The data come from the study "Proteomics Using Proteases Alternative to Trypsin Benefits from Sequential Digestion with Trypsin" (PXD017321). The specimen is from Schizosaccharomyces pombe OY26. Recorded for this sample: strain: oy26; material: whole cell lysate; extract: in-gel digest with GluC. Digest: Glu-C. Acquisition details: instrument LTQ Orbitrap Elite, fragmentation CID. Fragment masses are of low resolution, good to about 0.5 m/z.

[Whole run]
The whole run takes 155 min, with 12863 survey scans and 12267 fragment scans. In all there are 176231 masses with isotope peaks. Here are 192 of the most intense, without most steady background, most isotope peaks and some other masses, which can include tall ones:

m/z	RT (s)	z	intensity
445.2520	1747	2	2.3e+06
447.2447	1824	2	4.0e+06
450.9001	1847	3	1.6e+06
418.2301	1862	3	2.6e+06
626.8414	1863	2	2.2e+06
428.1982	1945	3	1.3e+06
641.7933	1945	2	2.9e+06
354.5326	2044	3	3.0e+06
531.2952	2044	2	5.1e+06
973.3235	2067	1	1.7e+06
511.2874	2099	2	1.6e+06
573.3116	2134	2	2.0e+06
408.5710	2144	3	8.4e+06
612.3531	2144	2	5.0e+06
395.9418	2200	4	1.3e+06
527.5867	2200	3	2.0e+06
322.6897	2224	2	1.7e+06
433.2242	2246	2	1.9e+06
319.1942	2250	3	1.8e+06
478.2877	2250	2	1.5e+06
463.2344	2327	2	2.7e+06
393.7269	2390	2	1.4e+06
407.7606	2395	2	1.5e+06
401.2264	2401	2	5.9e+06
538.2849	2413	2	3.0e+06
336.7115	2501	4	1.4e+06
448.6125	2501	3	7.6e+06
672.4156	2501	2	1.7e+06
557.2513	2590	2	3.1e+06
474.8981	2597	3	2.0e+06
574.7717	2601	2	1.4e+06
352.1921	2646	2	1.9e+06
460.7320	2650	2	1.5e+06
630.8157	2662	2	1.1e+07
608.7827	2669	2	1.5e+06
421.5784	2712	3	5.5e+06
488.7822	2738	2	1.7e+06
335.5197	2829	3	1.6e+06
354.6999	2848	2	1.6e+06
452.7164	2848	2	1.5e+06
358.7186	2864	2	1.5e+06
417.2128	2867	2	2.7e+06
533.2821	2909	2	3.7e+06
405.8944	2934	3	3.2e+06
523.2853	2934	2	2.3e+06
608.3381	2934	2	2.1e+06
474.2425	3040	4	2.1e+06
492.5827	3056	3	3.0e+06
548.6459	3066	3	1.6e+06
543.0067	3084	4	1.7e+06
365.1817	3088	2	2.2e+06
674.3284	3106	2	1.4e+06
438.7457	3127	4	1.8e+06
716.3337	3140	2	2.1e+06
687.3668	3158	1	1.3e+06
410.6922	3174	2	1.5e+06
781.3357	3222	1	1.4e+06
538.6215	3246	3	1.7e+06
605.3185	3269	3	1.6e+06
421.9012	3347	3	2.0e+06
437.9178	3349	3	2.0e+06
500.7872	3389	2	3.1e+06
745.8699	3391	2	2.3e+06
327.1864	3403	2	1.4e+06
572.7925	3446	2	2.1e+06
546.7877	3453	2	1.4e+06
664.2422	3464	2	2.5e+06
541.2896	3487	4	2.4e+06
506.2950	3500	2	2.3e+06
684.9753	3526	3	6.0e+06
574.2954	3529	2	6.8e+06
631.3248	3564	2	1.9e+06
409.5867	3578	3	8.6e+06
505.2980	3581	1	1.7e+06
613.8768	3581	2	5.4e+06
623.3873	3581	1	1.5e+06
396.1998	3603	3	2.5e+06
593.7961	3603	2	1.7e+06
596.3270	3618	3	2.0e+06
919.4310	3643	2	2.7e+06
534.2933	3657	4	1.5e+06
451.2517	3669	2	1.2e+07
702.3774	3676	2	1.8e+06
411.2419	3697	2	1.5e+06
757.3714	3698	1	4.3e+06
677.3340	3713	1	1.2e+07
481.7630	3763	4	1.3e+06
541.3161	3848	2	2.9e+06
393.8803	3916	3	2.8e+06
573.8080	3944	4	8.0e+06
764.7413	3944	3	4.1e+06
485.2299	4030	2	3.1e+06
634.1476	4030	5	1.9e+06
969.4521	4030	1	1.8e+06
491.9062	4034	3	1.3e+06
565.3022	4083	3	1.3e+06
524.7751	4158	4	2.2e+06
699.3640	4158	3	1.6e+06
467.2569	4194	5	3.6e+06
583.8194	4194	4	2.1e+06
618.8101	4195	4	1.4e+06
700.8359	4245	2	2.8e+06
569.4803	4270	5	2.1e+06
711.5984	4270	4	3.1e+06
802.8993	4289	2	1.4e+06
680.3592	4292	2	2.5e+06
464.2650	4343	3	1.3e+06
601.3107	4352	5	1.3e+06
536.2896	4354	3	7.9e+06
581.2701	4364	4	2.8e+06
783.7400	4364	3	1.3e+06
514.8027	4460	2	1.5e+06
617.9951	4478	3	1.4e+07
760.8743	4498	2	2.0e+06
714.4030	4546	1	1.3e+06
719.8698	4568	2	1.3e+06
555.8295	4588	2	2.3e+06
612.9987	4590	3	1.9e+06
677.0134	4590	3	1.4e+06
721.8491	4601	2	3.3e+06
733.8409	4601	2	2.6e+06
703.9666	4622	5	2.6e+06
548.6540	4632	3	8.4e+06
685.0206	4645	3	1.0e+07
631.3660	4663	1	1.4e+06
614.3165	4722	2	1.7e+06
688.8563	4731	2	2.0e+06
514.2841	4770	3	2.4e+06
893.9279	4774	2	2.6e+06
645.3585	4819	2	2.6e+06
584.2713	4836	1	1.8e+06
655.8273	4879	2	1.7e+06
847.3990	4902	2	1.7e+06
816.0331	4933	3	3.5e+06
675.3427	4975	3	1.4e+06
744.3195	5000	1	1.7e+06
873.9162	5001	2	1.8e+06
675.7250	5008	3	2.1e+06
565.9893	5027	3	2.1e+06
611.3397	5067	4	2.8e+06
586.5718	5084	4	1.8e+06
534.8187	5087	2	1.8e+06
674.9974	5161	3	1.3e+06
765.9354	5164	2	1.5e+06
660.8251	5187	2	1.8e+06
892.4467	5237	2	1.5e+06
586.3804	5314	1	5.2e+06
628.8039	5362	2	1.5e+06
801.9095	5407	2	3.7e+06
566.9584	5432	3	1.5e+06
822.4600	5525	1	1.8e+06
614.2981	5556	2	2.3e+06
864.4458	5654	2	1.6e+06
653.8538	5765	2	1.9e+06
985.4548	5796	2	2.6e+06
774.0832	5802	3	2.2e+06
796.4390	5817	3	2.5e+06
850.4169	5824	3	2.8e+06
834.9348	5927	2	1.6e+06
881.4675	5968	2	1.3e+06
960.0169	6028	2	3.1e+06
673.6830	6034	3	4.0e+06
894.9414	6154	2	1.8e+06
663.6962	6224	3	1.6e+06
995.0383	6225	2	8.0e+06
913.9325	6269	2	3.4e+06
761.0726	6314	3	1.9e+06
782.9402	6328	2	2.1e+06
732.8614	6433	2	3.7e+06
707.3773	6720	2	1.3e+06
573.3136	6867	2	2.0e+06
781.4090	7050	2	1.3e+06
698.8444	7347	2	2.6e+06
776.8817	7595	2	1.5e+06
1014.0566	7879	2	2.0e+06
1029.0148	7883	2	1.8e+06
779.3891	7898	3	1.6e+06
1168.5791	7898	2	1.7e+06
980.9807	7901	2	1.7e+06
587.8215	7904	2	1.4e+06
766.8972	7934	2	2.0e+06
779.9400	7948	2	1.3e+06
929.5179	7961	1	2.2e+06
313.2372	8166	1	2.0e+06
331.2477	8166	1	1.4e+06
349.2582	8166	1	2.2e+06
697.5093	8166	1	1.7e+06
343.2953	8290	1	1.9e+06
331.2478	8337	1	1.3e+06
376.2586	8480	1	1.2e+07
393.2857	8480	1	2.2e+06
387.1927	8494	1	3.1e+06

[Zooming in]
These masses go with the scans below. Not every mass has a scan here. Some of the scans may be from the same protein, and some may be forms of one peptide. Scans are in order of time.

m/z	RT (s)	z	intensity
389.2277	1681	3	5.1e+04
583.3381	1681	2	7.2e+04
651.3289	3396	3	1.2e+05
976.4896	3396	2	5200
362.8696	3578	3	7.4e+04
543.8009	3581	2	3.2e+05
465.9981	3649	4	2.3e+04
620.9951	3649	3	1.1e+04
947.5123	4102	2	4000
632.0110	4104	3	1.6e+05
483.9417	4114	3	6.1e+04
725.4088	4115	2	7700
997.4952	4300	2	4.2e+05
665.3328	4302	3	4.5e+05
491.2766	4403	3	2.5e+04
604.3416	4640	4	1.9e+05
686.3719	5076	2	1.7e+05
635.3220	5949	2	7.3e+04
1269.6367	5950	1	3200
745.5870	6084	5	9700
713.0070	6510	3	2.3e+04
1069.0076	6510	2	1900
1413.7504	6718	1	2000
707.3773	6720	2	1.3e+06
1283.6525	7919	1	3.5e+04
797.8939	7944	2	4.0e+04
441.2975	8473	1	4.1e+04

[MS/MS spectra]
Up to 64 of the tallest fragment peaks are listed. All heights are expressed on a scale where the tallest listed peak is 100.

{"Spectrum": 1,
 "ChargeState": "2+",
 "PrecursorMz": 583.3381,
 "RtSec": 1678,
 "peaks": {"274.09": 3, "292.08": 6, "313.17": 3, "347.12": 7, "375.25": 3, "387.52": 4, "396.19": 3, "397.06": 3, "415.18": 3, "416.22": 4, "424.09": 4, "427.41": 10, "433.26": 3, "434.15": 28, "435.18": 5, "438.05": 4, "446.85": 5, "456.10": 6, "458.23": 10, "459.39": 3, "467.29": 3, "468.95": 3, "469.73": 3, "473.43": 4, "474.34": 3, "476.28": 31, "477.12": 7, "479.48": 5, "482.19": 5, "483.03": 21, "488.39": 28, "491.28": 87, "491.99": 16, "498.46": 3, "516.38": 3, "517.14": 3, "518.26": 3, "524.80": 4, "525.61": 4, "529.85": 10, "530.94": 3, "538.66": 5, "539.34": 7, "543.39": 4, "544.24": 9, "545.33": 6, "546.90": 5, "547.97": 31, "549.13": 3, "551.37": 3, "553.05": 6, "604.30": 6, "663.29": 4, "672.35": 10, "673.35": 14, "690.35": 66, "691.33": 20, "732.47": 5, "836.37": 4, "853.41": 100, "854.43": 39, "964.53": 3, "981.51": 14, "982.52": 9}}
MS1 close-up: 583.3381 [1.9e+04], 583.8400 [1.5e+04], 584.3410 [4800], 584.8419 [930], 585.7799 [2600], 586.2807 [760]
Putative peptide: AIKYQKSRTA [0.99]
From: Carbamoyl phosphate synthase arginine-specific small chain (arg5, O60060)
Explained peaks: 313.17 b3, 347.12 y3, 416.22 y4-H2O, 427.41 y7++, 434.15 y4, 435.18 y4 iso1, 458.23 b4-H2O, 459.39 b4-H2O iso1, 476.28 b4, 477.12 b4 iso1, 488.39 b8++, 491.28 y8++, 544.24 y5-H2O, 547.97 y9++, 604.30 b5, 672.35 y6-H2O, 673.35 y6-NH3, 690.35 y6, 691.33 y6 iso1, 732.47 b6, 836.37 y7-NH3, 853.41 y7, 854.43 y7 iso1, 964.53 y8-NH3, 981.51 y8, 982.52 y8 iso1

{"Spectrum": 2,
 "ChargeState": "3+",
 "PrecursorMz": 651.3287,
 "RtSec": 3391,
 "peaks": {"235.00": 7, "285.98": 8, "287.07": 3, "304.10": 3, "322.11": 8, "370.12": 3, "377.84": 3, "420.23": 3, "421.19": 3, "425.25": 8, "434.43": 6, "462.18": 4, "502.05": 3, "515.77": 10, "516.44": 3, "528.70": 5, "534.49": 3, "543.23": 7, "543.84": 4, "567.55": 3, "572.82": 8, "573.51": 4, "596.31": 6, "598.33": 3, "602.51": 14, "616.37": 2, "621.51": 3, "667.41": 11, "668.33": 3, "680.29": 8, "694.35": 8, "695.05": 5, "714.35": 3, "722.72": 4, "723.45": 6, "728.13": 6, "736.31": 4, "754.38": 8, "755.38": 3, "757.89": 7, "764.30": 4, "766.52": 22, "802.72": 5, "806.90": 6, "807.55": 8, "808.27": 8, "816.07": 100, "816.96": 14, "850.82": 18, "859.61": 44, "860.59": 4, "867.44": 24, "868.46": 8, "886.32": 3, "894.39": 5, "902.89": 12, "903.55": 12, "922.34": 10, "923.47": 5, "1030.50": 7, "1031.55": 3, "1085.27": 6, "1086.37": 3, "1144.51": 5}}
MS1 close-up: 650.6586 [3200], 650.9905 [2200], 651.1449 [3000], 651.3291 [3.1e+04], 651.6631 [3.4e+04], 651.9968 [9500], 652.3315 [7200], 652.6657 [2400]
Putative peptide: AAARPTVSIYNKDGSVSSE [0.99]
From: Large ribosomal subunit protein uL4B (rpl401, Q9P784)
Explained peaks: 235.00 y2, 304.10 y3-H2O, 322.11 y3, 370.12 b4, 425.25 b9-H2O++ or b12+++, 515.77 b10++, 543.23 y10++, 572.82 b11++, 602.51 b18+++, 667.41 b7, 668.33 b7 iso1, 680.29 y7, 694.35 b13++, 736.31 b8-H2O, 754.38 b8, 755.38 b8 iso1, 766.52 b15++, 808.27 y8, 816.07 b16++, 850.82 b17-H2O++ or b17-NH3++, 859.61 b17++, 867.44 b9, 868.46 b9 iso1, 902.89 b18++, 922.34 y9, 923.47 y9 iso1, 1030.50 b10, 1031.55 b10 iso1, 1144.51 b11

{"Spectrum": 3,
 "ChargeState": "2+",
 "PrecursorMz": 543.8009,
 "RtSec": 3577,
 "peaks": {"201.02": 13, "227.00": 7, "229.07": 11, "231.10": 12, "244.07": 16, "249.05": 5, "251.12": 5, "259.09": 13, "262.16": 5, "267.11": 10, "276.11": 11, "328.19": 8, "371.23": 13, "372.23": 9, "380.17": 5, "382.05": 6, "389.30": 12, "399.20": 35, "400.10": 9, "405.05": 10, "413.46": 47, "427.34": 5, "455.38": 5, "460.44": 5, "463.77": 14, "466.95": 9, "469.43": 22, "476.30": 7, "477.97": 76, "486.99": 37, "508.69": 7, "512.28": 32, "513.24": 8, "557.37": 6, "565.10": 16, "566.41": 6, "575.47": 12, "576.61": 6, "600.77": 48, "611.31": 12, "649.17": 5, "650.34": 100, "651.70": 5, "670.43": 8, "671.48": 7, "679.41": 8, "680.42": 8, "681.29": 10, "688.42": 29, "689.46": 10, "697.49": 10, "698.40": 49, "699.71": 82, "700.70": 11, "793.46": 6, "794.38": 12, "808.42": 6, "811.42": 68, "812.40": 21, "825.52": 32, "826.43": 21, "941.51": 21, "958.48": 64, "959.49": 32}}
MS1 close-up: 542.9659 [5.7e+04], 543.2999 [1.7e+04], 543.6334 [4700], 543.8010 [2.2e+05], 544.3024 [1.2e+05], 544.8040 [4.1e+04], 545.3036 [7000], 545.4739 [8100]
Putative peptide: KFLSVLHEN [0.99]
From: Large ribosomal subunit protein uL4B (rpl401, Q9P784)
Explained peaks: 244.07 y2-H2O, 259.09 b2-NH3, 262.16 y2, 276.11 b2, 371.23 b3-H2O, 389.30 b3, 399.20 y3, 400.10 y3 iso1, 413.46 b7++, 476.30 b4, 477.97 b8++, 512.28 y4, 513.24 y4 iso1, 557.37 b5-H2O, 575.47 b5, 576.61 b5 iso1, 611.31 y5, 670.43 b6-H2O, 688.42 b6, 689.46 b6 iso1, 698.40 y6, 793.46 y7-H2O, 808.42 b7-NH3, 811.42 y7, 812.40 y7 iso1, 825.52 b7, 826.43 b7 iso1, 941.51 y8-NH3, 958.48 y8, 959.49 y8 iso1

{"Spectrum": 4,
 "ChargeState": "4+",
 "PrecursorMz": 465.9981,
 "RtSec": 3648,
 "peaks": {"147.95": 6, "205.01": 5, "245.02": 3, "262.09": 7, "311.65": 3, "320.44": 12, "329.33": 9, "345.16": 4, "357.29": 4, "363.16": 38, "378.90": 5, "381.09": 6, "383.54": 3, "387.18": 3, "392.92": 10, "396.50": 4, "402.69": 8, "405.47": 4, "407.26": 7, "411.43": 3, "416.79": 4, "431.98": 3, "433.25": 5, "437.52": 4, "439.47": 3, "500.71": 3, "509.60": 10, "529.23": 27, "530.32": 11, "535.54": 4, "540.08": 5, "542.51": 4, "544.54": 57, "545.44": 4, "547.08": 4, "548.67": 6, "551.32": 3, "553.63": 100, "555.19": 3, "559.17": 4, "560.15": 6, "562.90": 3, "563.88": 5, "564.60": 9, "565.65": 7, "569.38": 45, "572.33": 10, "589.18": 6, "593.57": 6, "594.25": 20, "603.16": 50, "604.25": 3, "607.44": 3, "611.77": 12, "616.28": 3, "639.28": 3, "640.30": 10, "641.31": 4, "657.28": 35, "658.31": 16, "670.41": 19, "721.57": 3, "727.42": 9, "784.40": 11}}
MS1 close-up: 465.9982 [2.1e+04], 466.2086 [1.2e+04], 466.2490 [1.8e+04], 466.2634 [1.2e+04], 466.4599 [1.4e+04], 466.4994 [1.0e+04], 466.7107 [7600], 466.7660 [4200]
Putative peptide: GIAHVSRPISSVQFHPE [0.99]
From: Carbamoyl phosphate synthase arginine-specific small chain (arg5, O60060)
Explained peaks: 147.95 y1, 245.02 y2, 329.33 y5++, 509.60 b10++, 529.23 y4, 530.32 y4 iso1, 544.54 b11-H2O++, 553.63 b11++, 564.60 y15+++, 572.33 b16+++, 594.25 b12-H2O++ or b12-NH3++, 603.16 b12++, 657.28 y5, 658.31 y5 iso1

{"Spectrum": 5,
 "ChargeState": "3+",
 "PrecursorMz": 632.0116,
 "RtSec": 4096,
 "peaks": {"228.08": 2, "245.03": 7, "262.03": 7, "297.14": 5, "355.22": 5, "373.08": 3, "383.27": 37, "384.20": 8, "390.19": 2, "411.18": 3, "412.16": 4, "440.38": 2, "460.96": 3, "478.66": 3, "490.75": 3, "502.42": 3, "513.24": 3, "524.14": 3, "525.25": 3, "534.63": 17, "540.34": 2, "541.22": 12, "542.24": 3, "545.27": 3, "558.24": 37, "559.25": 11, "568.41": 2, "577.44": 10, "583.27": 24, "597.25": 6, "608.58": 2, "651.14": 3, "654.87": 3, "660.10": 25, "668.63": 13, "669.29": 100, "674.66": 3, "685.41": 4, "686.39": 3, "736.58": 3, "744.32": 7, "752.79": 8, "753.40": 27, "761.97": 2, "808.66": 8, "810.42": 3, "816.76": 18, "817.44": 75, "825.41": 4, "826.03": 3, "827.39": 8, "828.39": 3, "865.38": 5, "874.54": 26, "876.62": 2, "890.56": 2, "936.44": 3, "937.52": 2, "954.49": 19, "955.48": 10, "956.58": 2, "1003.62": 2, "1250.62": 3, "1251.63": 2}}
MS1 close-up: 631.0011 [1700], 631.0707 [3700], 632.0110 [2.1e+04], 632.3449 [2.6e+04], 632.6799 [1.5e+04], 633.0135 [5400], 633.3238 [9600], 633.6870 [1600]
Putative peptide: RILPKQPSFPTAPAQNE [0.99]
From: Carbamoyl phosphate synthase arginine-specific small chain (arg5, O60060)
Explained peaks: 245.03 y2-NH3, 262.03 y2, 355.22 a3, 373.08 y3-NH3, 383.27 b3, 384.20 b3 iso1, 390.19 y3, 534.63 b9++, 541.22 y5-NH3, 542.24 y5-NH3 iso1, 558.24 y5, 559.25 y5 iso1, 583.27 b16+++ or b10++, 608.58 b5, 660.10 b12-H2O++, 669.29 b12++, 736.58 b6, 753.40 b14++, 817.44 b15++, 827.39 y8, 828.39 y8 iso1

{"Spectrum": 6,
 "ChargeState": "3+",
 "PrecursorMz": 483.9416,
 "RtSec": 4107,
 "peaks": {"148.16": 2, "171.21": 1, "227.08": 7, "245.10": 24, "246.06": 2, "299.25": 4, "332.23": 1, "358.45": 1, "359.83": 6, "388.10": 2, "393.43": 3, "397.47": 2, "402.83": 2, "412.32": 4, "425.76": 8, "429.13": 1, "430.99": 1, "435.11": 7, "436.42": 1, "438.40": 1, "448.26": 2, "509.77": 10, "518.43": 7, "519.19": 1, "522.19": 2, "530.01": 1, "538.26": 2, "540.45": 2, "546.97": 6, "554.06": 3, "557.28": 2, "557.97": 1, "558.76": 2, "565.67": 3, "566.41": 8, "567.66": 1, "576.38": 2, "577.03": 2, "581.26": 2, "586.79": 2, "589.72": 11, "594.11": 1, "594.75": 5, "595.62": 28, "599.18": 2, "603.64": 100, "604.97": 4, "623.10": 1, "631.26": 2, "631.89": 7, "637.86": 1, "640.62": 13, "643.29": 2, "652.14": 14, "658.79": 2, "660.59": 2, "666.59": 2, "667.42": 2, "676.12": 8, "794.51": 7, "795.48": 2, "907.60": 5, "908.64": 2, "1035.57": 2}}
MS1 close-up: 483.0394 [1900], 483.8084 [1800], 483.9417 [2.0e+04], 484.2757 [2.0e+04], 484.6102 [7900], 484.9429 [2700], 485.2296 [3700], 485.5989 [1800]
Putative peptide: VAQLKKNYFLPE [0.99]
From: Large ribosomal subunit protein uL4B (rpl401, Q9P784)
Explained peaks: 227.08 y2-H2O, 245.10 y2, 299.25 b3, 412.32 b4, 546.97 b9++, 603.64 b10++, 640.62 y10++, 652.14 b11++, 676.12 y11++

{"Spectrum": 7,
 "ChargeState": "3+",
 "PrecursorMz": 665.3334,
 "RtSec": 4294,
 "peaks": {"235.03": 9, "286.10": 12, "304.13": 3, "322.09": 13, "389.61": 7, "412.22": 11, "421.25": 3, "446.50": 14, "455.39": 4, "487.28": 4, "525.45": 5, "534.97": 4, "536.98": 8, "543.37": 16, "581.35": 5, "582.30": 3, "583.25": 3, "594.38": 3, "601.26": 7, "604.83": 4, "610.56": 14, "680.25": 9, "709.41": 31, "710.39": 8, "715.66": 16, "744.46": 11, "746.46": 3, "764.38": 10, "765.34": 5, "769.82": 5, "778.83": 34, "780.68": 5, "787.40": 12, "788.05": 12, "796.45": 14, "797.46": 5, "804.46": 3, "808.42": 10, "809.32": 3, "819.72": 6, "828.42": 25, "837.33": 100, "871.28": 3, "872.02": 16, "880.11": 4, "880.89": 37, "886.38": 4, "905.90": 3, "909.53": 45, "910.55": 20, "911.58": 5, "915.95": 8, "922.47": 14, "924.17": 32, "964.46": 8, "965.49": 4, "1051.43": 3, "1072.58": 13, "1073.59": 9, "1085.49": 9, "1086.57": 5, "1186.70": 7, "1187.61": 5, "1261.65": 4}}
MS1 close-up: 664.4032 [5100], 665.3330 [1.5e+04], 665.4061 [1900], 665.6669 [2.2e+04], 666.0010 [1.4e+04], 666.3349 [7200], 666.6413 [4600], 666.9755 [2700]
Relative to scan 2, the neutral mass is about 42.01 Da heavier. The peaks in common include scan 2's y2, y3, y7, y8, y9 and y10++. Shifted by that mass: scan 2's b4 to 412.22, b7 to 709.41, b8 to 796.45, b9 to 909.53, b10 to 1072.58.
Putative peptide: (ac)-AAARPTVSIYNKDGSVSSE [0.99]
From: Large ribosomal subunit protein uL4B (rpl401, Q9P784)
Explained peaks: 235.03 y2, 304.13 y3-H2O, 322.09 y3, 412.22 b4, 421.25 y4, 446.50 b9-H2O++, 455.39 b9++, 536.98 b10++, 543.37 y10++, 680.25 y7, 709.41 b7, 710.39 b7 iso1, 715.66 b13++, 778.83 b15-H2O++ or b15-NH3++, 787.40 b15++, 796.45 b8, 797.46 b8 iso1, 808.42 y8, 809.32 y8 iso1, 828.42 b16-NH3++ or b16-H2O++, 837.33 b16++, 880.89 b17++, 909.53 b9, 910.55 b9 iso1, 922.47 y9, 924.17 b18++, 1072.58 b10, 1073.59 b10 iso1, 1085.49 y10, 1086.57 y10 iso1, 1186.70 b11, 1187.61 b11 iso1

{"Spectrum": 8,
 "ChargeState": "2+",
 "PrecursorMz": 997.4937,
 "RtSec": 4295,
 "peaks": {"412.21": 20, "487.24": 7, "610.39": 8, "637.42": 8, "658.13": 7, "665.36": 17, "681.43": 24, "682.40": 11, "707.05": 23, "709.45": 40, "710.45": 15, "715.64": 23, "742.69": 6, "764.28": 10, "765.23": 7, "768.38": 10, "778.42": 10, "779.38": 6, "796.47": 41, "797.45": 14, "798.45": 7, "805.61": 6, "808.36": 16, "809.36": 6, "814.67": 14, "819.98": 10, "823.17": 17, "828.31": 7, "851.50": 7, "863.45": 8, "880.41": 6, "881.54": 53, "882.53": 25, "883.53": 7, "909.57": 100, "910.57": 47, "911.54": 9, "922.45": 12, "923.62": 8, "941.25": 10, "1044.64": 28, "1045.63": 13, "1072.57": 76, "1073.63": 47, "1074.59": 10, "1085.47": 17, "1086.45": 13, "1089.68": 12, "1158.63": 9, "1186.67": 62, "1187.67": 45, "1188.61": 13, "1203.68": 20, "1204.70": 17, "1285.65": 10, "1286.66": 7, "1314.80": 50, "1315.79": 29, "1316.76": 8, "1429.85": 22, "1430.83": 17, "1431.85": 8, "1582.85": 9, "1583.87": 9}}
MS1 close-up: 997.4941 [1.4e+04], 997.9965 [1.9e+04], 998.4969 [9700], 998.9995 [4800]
Same neutral mass as scan 7, in a different charge state and at about the same time. Recurring here: that scan's b9, b10, b11, b13++, b17++, y8, y9 and y10.
Putative peptide: (ac)-AAARPTVSIYNKDGSVSSE [0.99]
From: Large ribosomal subunit protein uL4B (rpl401, Q9P784)
Explained peaks: 412.21 b4, 610.39 b6, 658.13 b12++, 681.43 a7, 709.45 b7, 710.45 b7 iso1, 715.64 b13++, 768.38 a8, 778.42 b8-H2O, 796.47 b8, 797.45 b8 iso1, 808.36 y8, 809.36 y8 iso1, 880.41 b17++, 881.54 a9, 909.57 b9, 910.57 b9 iso1, 922.45 y9, 923.62 y9 iso1, 941.25 y18++, 1044.64 a10, 1072.57 b10, 1073.63 b10 iso1, 1085.47 y10, 1086.45 y10 iso1, 1158.63 a11, 1186.67 b11, 1187.67 b11 iso1, 1285.65 y12, 1286.66 y12 iso1, 1314.80 b12, 1315.79 b12 iso1, 1429.85 b13, 1430.83 b13 iso1, 1582.85 y15, 1583.87 y15 iso1

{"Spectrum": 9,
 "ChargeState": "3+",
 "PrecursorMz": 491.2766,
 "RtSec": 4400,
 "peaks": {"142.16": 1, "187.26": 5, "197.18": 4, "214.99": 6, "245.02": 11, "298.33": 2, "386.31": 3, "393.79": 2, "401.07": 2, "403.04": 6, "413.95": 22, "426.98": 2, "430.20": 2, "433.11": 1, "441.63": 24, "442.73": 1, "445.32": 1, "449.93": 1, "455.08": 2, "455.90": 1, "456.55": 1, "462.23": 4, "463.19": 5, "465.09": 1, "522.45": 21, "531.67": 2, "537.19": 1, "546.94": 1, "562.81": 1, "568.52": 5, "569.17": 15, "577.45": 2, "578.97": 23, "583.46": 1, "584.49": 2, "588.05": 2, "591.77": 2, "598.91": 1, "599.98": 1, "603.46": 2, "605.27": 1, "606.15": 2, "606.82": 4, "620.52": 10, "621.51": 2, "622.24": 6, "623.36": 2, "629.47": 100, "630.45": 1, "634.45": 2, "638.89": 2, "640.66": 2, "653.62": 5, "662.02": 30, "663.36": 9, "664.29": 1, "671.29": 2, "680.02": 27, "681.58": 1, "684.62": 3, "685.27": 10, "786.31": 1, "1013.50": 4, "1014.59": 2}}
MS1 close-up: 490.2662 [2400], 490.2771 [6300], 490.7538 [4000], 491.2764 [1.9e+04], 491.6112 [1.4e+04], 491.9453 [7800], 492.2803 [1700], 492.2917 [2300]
Putative peptide: ITTLASVYHKLPE [0.99]
From: AP-1 complex subunit beta-1 (apl2, O43079)
Explained peaks: 187.26 a2, 197.18 b2-H2O, 214.99 b2, 245.02 y2, 386.31 y10+++, 413.95 y11-H2O+++, 522.45 y9++, 578.97 y10++, 620.52 y11-H2O++, 629.47 y11++, 663.36 b12++, 680.02 y12++

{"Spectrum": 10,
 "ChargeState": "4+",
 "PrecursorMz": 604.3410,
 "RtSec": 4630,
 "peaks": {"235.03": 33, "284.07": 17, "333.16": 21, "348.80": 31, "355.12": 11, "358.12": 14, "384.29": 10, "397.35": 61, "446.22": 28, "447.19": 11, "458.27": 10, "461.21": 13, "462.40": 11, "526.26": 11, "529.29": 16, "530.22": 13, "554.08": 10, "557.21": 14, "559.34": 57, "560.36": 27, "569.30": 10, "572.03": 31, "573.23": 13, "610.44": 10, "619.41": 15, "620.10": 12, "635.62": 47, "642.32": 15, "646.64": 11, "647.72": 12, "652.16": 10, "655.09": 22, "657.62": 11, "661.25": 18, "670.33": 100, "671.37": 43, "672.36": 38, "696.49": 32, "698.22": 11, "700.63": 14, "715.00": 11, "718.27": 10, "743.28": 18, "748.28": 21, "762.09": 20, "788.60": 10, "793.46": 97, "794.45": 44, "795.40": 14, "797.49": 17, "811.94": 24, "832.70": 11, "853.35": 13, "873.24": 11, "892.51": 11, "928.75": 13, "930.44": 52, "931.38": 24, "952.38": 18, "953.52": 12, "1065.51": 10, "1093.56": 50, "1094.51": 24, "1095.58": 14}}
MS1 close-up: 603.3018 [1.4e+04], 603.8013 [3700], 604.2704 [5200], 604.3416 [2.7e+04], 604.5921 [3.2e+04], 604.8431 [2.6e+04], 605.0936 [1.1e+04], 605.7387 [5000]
Putative peptide: none found

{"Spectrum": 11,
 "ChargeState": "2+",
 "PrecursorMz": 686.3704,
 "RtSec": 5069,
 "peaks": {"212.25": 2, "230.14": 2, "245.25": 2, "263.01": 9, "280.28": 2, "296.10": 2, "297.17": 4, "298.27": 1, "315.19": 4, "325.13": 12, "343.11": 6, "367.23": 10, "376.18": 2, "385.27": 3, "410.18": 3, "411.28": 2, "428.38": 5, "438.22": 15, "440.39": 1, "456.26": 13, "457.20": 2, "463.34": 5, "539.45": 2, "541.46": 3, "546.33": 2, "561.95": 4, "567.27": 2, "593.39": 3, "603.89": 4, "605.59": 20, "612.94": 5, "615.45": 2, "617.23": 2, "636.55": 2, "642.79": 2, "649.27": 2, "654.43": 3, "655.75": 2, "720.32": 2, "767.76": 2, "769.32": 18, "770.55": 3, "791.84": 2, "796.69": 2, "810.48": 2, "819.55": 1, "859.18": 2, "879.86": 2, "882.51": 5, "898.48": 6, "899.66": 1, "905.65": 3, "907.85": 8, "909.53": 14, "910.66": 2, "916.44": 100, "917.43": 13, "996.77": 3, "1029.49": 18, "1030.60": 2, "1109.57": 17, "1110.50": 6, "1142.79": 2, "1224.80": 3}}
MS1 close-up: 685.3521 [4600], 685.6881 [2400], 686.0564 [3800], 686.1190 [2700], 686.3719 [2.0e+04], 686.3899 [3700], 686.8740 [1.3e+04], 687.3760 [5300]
Putative peptide: AASIIPKEVSLDE [0.99]
From: Small ribosomal subunit protein uS7B (rps502, Q9P3T6)
Explained peaks: 230.14 b3, 263.01 y2, 315.19 a4, 325.13 b4-H2O, 343.11 b4, 376.18 y3, 410.18 y7++, 428.38 a5, 438.22 b5-H2O, 456.26 b5, 457.20 b5 iso1, 463.34 y4, 810.48 b8, 898.48 y8-H2O, 899.66 y8-H2O iso1, 909.53 b9, 910.66 b9 iso1, 916.44 y8, 917.43 y8 iso1, 1029.49 y9, 1030.60 y9 iso1, 1109.57 b11, 1110.50 b11 iso1

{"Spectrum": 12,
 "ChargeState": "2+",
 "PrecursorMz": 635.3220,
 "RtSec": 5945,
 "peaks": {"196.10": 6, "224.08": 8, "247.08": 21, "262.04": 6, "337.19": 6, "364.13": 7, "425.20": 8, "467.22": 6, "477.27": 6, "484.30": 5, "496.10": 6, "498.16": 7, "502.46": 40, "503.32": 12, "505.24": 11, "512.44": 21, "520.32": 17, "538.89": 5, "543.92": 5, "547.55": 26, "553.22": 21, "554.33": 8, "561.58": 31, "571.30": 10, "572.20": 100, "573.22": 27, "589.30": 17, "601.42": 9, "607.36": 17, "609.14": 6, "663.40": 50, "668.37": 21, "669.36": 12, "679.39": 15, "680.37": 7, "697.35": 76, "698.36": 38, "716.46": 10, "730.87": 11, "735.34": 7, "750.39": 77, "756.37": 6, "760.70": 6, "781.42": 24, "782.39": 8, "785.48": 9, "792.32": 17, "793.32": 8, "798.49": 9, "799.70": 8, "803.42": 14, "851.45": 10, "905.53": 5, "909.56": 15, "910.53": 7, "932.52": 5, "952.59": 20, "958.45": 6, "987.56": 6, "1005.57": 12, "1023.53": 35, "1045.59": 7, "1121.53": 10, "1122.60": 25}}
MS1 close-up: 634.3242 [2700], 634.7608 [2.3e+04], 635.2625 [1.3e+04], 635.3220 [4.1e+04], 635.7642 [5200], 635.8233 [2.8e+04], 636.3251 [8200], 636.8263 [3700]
Putative peptide: AVFTTSPVGYVE [0.99]
From: Carbamoyl phosphate synthase arginine-specific small chain (arg5, O60060)
Explained peaks: 247.08 y2, 467.22 y4, 520.32 b5, 589.30 b6-H2O, 607.36 b6, 663.40 y6, 750.39 y7, 785.48 b8-H2O, 803.42 b8, 851.45 y8, 952.59 y9, 1005.57 b10-H2O, 1023.53 b10, 1122.60 b11

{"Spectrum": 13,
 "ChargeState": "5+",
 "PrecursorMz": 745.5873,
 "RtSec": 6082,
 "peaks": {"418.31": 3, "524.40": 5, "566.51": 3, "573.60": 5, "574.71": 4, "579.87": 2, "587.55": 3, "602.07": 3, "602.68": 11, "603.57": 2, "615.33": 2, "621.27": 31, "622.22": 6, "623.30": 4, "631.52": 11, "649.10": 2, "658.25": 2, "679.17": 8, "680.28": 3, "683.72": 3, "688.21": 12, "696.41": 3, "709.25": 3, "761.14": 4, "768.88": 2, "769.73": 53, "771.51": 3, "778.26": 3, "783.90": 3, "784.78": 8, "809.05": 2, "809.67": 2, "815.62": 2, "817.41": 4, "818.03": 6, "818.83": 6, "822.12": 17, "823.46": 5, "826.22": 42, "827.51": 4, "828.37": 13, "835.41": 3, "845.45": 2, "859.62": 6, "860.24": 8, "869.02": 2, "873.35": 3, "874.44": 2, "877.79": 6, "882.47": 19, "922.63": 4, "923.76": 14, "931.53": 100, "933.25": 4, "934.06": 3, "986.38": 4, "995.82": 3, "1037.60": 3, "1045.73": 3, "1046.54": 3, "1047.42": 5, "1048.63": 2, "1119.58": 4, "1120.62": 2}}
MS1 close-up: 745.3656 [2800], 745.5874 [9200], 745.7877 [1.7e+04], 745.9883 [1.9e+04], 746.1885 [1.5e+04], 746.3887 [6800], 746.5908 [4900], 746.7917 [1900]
Putative peptide: SLTDPSYKQQILIFTQPLIGNYGVPDC(cam)KKRDE [0.90]
From: Carbamoyl phosphate synthase arginine-specific small chain (arg5, O60060)
Explained peaks: 602.68 y10++, 621.27 y16+++, 631.52 b11++, 688.21 b12++, 769.73 y13++, 822.12 y21+++, 826.22 y14++, 835.41 y6, 882.47 y15++, 923.76 b16-H2O++, 1047.42 y8

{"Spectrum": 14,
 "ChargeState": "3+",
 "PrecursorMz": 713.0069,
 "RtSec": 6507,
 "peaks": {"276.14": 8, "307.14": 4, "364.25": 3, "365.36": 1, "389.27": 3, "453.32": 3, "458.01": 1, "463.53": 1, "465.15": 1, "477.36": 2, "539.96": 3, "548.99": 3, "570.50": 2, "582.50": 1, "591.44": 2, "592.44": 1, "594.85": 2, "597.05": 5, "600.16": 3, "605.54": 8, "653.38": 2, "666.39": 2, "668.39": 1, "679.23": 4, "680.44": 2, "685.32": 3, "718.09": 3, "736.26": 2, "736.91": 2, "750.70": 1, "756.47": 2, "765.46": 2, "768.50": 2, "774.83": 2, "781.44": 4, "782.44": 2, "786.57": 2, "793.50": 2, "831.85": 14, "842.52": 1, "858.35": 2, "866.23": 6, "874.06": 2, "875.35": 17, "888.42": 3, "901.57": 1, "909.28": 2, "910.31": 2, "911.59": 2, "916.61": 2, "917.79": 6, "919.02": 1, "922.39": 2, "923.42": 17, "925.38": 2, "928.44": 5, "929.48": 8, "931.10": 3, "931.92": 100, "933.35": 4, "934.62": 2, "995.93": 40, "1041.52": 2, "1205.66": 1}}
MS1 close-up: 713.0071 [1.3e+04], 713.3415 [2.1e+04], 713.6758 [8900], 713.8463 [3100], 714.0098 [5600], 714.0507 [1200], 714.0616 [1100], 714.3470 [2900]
Putative peptide: ARGGPMDTFYLFDNYIKE [0.99]
From: Carbamoyl phosphate synthase arginine-specific small chain (arg5, O60060)
Explained peaks: 276.14 y2, 389.27 y3, 548.99 b10++, 605.54 b11++, 685.32 b7, 781.44 y6, 782.44 y6 iso1, 793.50 b14++, 875.35 b15++, 922.39 b16-H2O++, 928.44 y7, 931.92 b16++, 933.35 b9, 995.93 b17++, 1041.52 y8

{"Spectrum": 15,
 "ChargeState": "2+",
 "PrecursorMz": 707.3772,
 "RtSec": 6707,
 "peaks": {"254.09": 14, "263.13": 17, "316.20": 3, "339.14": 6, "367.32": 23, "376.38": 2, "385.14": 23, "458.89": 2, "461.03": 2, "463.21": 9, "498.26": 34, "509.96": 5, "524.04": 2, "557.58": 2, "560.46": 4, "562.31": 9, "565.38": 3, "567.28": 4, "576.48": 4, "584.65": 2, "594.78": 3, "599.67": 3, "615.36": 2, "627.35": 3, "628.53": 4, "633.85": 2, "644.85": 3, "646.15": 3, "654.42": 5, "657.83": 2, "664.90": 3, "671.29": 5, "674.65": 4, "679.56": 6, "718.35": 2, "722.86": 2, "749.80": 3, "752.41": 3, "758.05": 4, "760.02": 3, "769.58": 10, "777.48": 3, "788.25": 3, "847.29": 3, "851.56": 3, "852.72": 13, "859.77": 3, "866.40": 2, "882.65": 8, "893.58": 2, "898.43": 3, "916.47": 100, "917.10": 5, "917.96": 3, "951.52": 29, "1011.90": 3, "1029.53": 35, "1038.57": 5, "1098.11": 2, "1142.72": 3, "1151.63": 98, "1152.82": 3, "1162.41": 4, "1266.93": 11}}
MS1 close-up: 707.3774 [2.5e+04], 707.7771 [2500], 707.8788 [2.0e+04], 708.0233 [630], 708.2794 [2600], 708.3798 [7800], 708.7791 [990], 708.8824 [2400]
Against scan 11, this peptide measures about 42.01 Da heavier. Shared peaks include scan 11's y2, y4, y8 and y9. Shifted by that mass: scan 11's b4 to 385.14, b5 to 498.26, b9 to 951.52, b11 to 1151.63.
Putative peptide: (ac)-AASIIPKEVSLDE [0.99]
From: Small ribosomal subunit protein uS7B (rps502, Q9P3T6)
Explained peaks: 254.09 b3-H2O, 263.13 y2, 367.32 b4-H2O, 385.14 b4, 463.21 y4, 498.26 b5, 562.31 y5, 615.36 y11++, 898.43 y8-H2O, 916.47 y8, 951.52 b9, 1029.53 y9, 1038.57 b10, 1142.72 y10, 1151.63 b11, 1152.82 b11 iso1

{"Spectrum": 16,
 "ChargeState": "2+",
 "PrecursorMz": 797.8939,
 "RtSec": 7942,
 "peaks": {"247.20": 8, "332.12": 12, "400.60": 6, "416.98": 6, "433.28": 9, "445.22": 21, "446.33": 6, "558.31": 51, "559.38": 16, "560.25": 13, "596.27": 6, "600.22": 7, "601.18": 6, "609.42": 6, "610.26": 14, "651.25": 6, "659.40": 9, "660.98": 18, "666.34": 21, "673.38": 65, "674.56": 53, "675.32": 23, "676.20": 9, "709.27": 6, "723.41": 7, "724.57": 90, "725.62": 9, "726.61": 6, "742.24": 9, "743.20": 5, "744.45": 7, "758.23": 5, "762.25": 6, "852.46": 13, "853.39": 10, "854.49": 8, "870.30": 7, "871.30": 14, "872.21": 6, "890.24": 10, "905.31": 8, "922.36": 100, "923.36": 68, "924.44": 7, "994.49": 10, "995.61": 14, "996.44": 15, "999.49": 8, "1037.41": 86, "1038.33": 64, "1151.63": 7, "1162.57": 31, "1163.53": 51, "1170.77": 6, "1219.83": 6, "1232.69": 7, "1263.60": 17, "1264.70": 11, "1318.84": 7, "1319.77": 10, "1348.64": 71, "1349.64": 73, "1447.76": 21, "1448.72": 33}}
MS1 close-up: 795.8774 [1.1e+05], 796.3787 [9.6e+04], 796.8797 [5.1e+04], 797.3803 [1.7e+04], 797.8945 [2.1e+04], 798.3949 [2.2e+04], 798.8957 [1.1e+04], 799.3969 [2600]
Putative peptide: IAFLLDPDNYWVE [0.99]
From: Lactoylglutathione lyase (glo1, Q09751)
Explained peaks: 247.20 y2, 332.12 b3, 433.28 y3, 445.22 b4, 446.33 b4 iso1, 558.31 b5, 559.38 b5 iso1, 596.27 y4, 673.38 b6, 905.31 y7-NH3, 922.36 y7, 923.36 y7 iso1, 999.49 b9, 1037.41 y8, 1038.33 y8 iso1, 1162.57 b10, 1263.60 y10, 1264.70 y10 iso1, 1348.64 b11, 1349.64 b11 iso1, 1447.76 b12

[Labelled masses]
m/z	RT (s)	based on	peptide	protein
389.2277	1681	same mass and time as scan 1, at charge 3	AIKYQKSRTA	arg5
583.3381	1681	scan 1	AIKYQKSRTA	arg5
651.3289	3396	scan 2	AAARPTVSIYNKDGSVSSE	rpl401
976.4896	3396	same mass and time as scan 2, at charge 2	AAARPTVSIYNKDGSVSSE	rpl401
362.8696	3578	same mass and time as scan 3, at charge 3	KFLSVLHEN	rpl401
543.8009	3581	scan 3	KFLSVLHEN	rpl401
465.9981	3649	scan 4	GIAHVSRPISSVQFHPE	arg5
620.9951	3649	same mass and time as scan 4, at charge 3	GIAHVSRPISSVQFHPE	arg5
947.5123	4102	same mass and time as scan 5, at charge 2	RILPKQPSFPTAPAQNE	arg5
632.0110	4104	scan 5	RILPKQPSFPTAPAQNE	arg5
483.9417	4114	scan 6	VAQLKKNYFLPE	rpl401
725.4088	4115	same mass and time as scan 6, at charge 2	VAQLKKNYFLPE	rpl401
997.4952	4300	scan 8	(ac)-AAARPTVSIYNKDGSVSSE	rpl401
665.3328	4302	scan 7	(ac)-AAARPTVSIYNKDGSVSSE	rpl401
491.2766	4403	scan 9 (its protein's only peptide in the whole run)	ITTLASVYHKLPE	apl2 (rests on one peptide)
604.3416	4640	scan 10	no label	-
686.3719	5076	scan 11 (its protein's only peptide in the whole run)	AASIIPKEVSLDE	rps502 (rests on one peptide)
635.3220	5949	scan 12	AVFTTSPVGYVE	arg5
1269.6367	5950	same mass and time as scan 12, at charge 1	AVFTTSPVGYVE	arg5
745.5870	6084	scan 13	SLTDPSYKQQILIFTQPLIGNYGVPDC(cam)KKRDE	arg5
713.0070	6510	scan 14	ARGGPMDTFYLFDNYIKE	arg5
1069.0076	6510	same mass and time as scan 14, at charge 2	ARGGPMDTFYLFDNYIKE	arg5
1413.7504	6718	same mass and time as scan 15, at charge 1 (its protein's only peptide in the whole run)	(ac)-AASIIPKEVSLDE	rps502 (rests on one peptide)
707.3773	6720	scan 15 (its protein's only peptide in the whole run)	(ac)-AASIIPKEVSLDE	rps502 (rests on one peptide)
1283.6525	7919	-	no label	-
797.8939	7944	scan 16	IAFLLDPDNYWVE	glo1
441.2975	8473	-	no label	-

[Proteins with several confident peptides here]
- Scans 1, 4, 5, 12, 13 and 14: 6 peptides of Carbamoyl phosphate synthase arginine-specific small chain (arg5, O60060). These scans cover residues 28-44, 71-114 and 371-415 of its 415 residues.
- Scans 2, 3, 6, 7 and 8: 3 peptides of Large ribosomal subunit protein uL4B (rpl401, Q9P784). These scans cover residues 2-20, 270-281 and 355-363 of its 363 residues.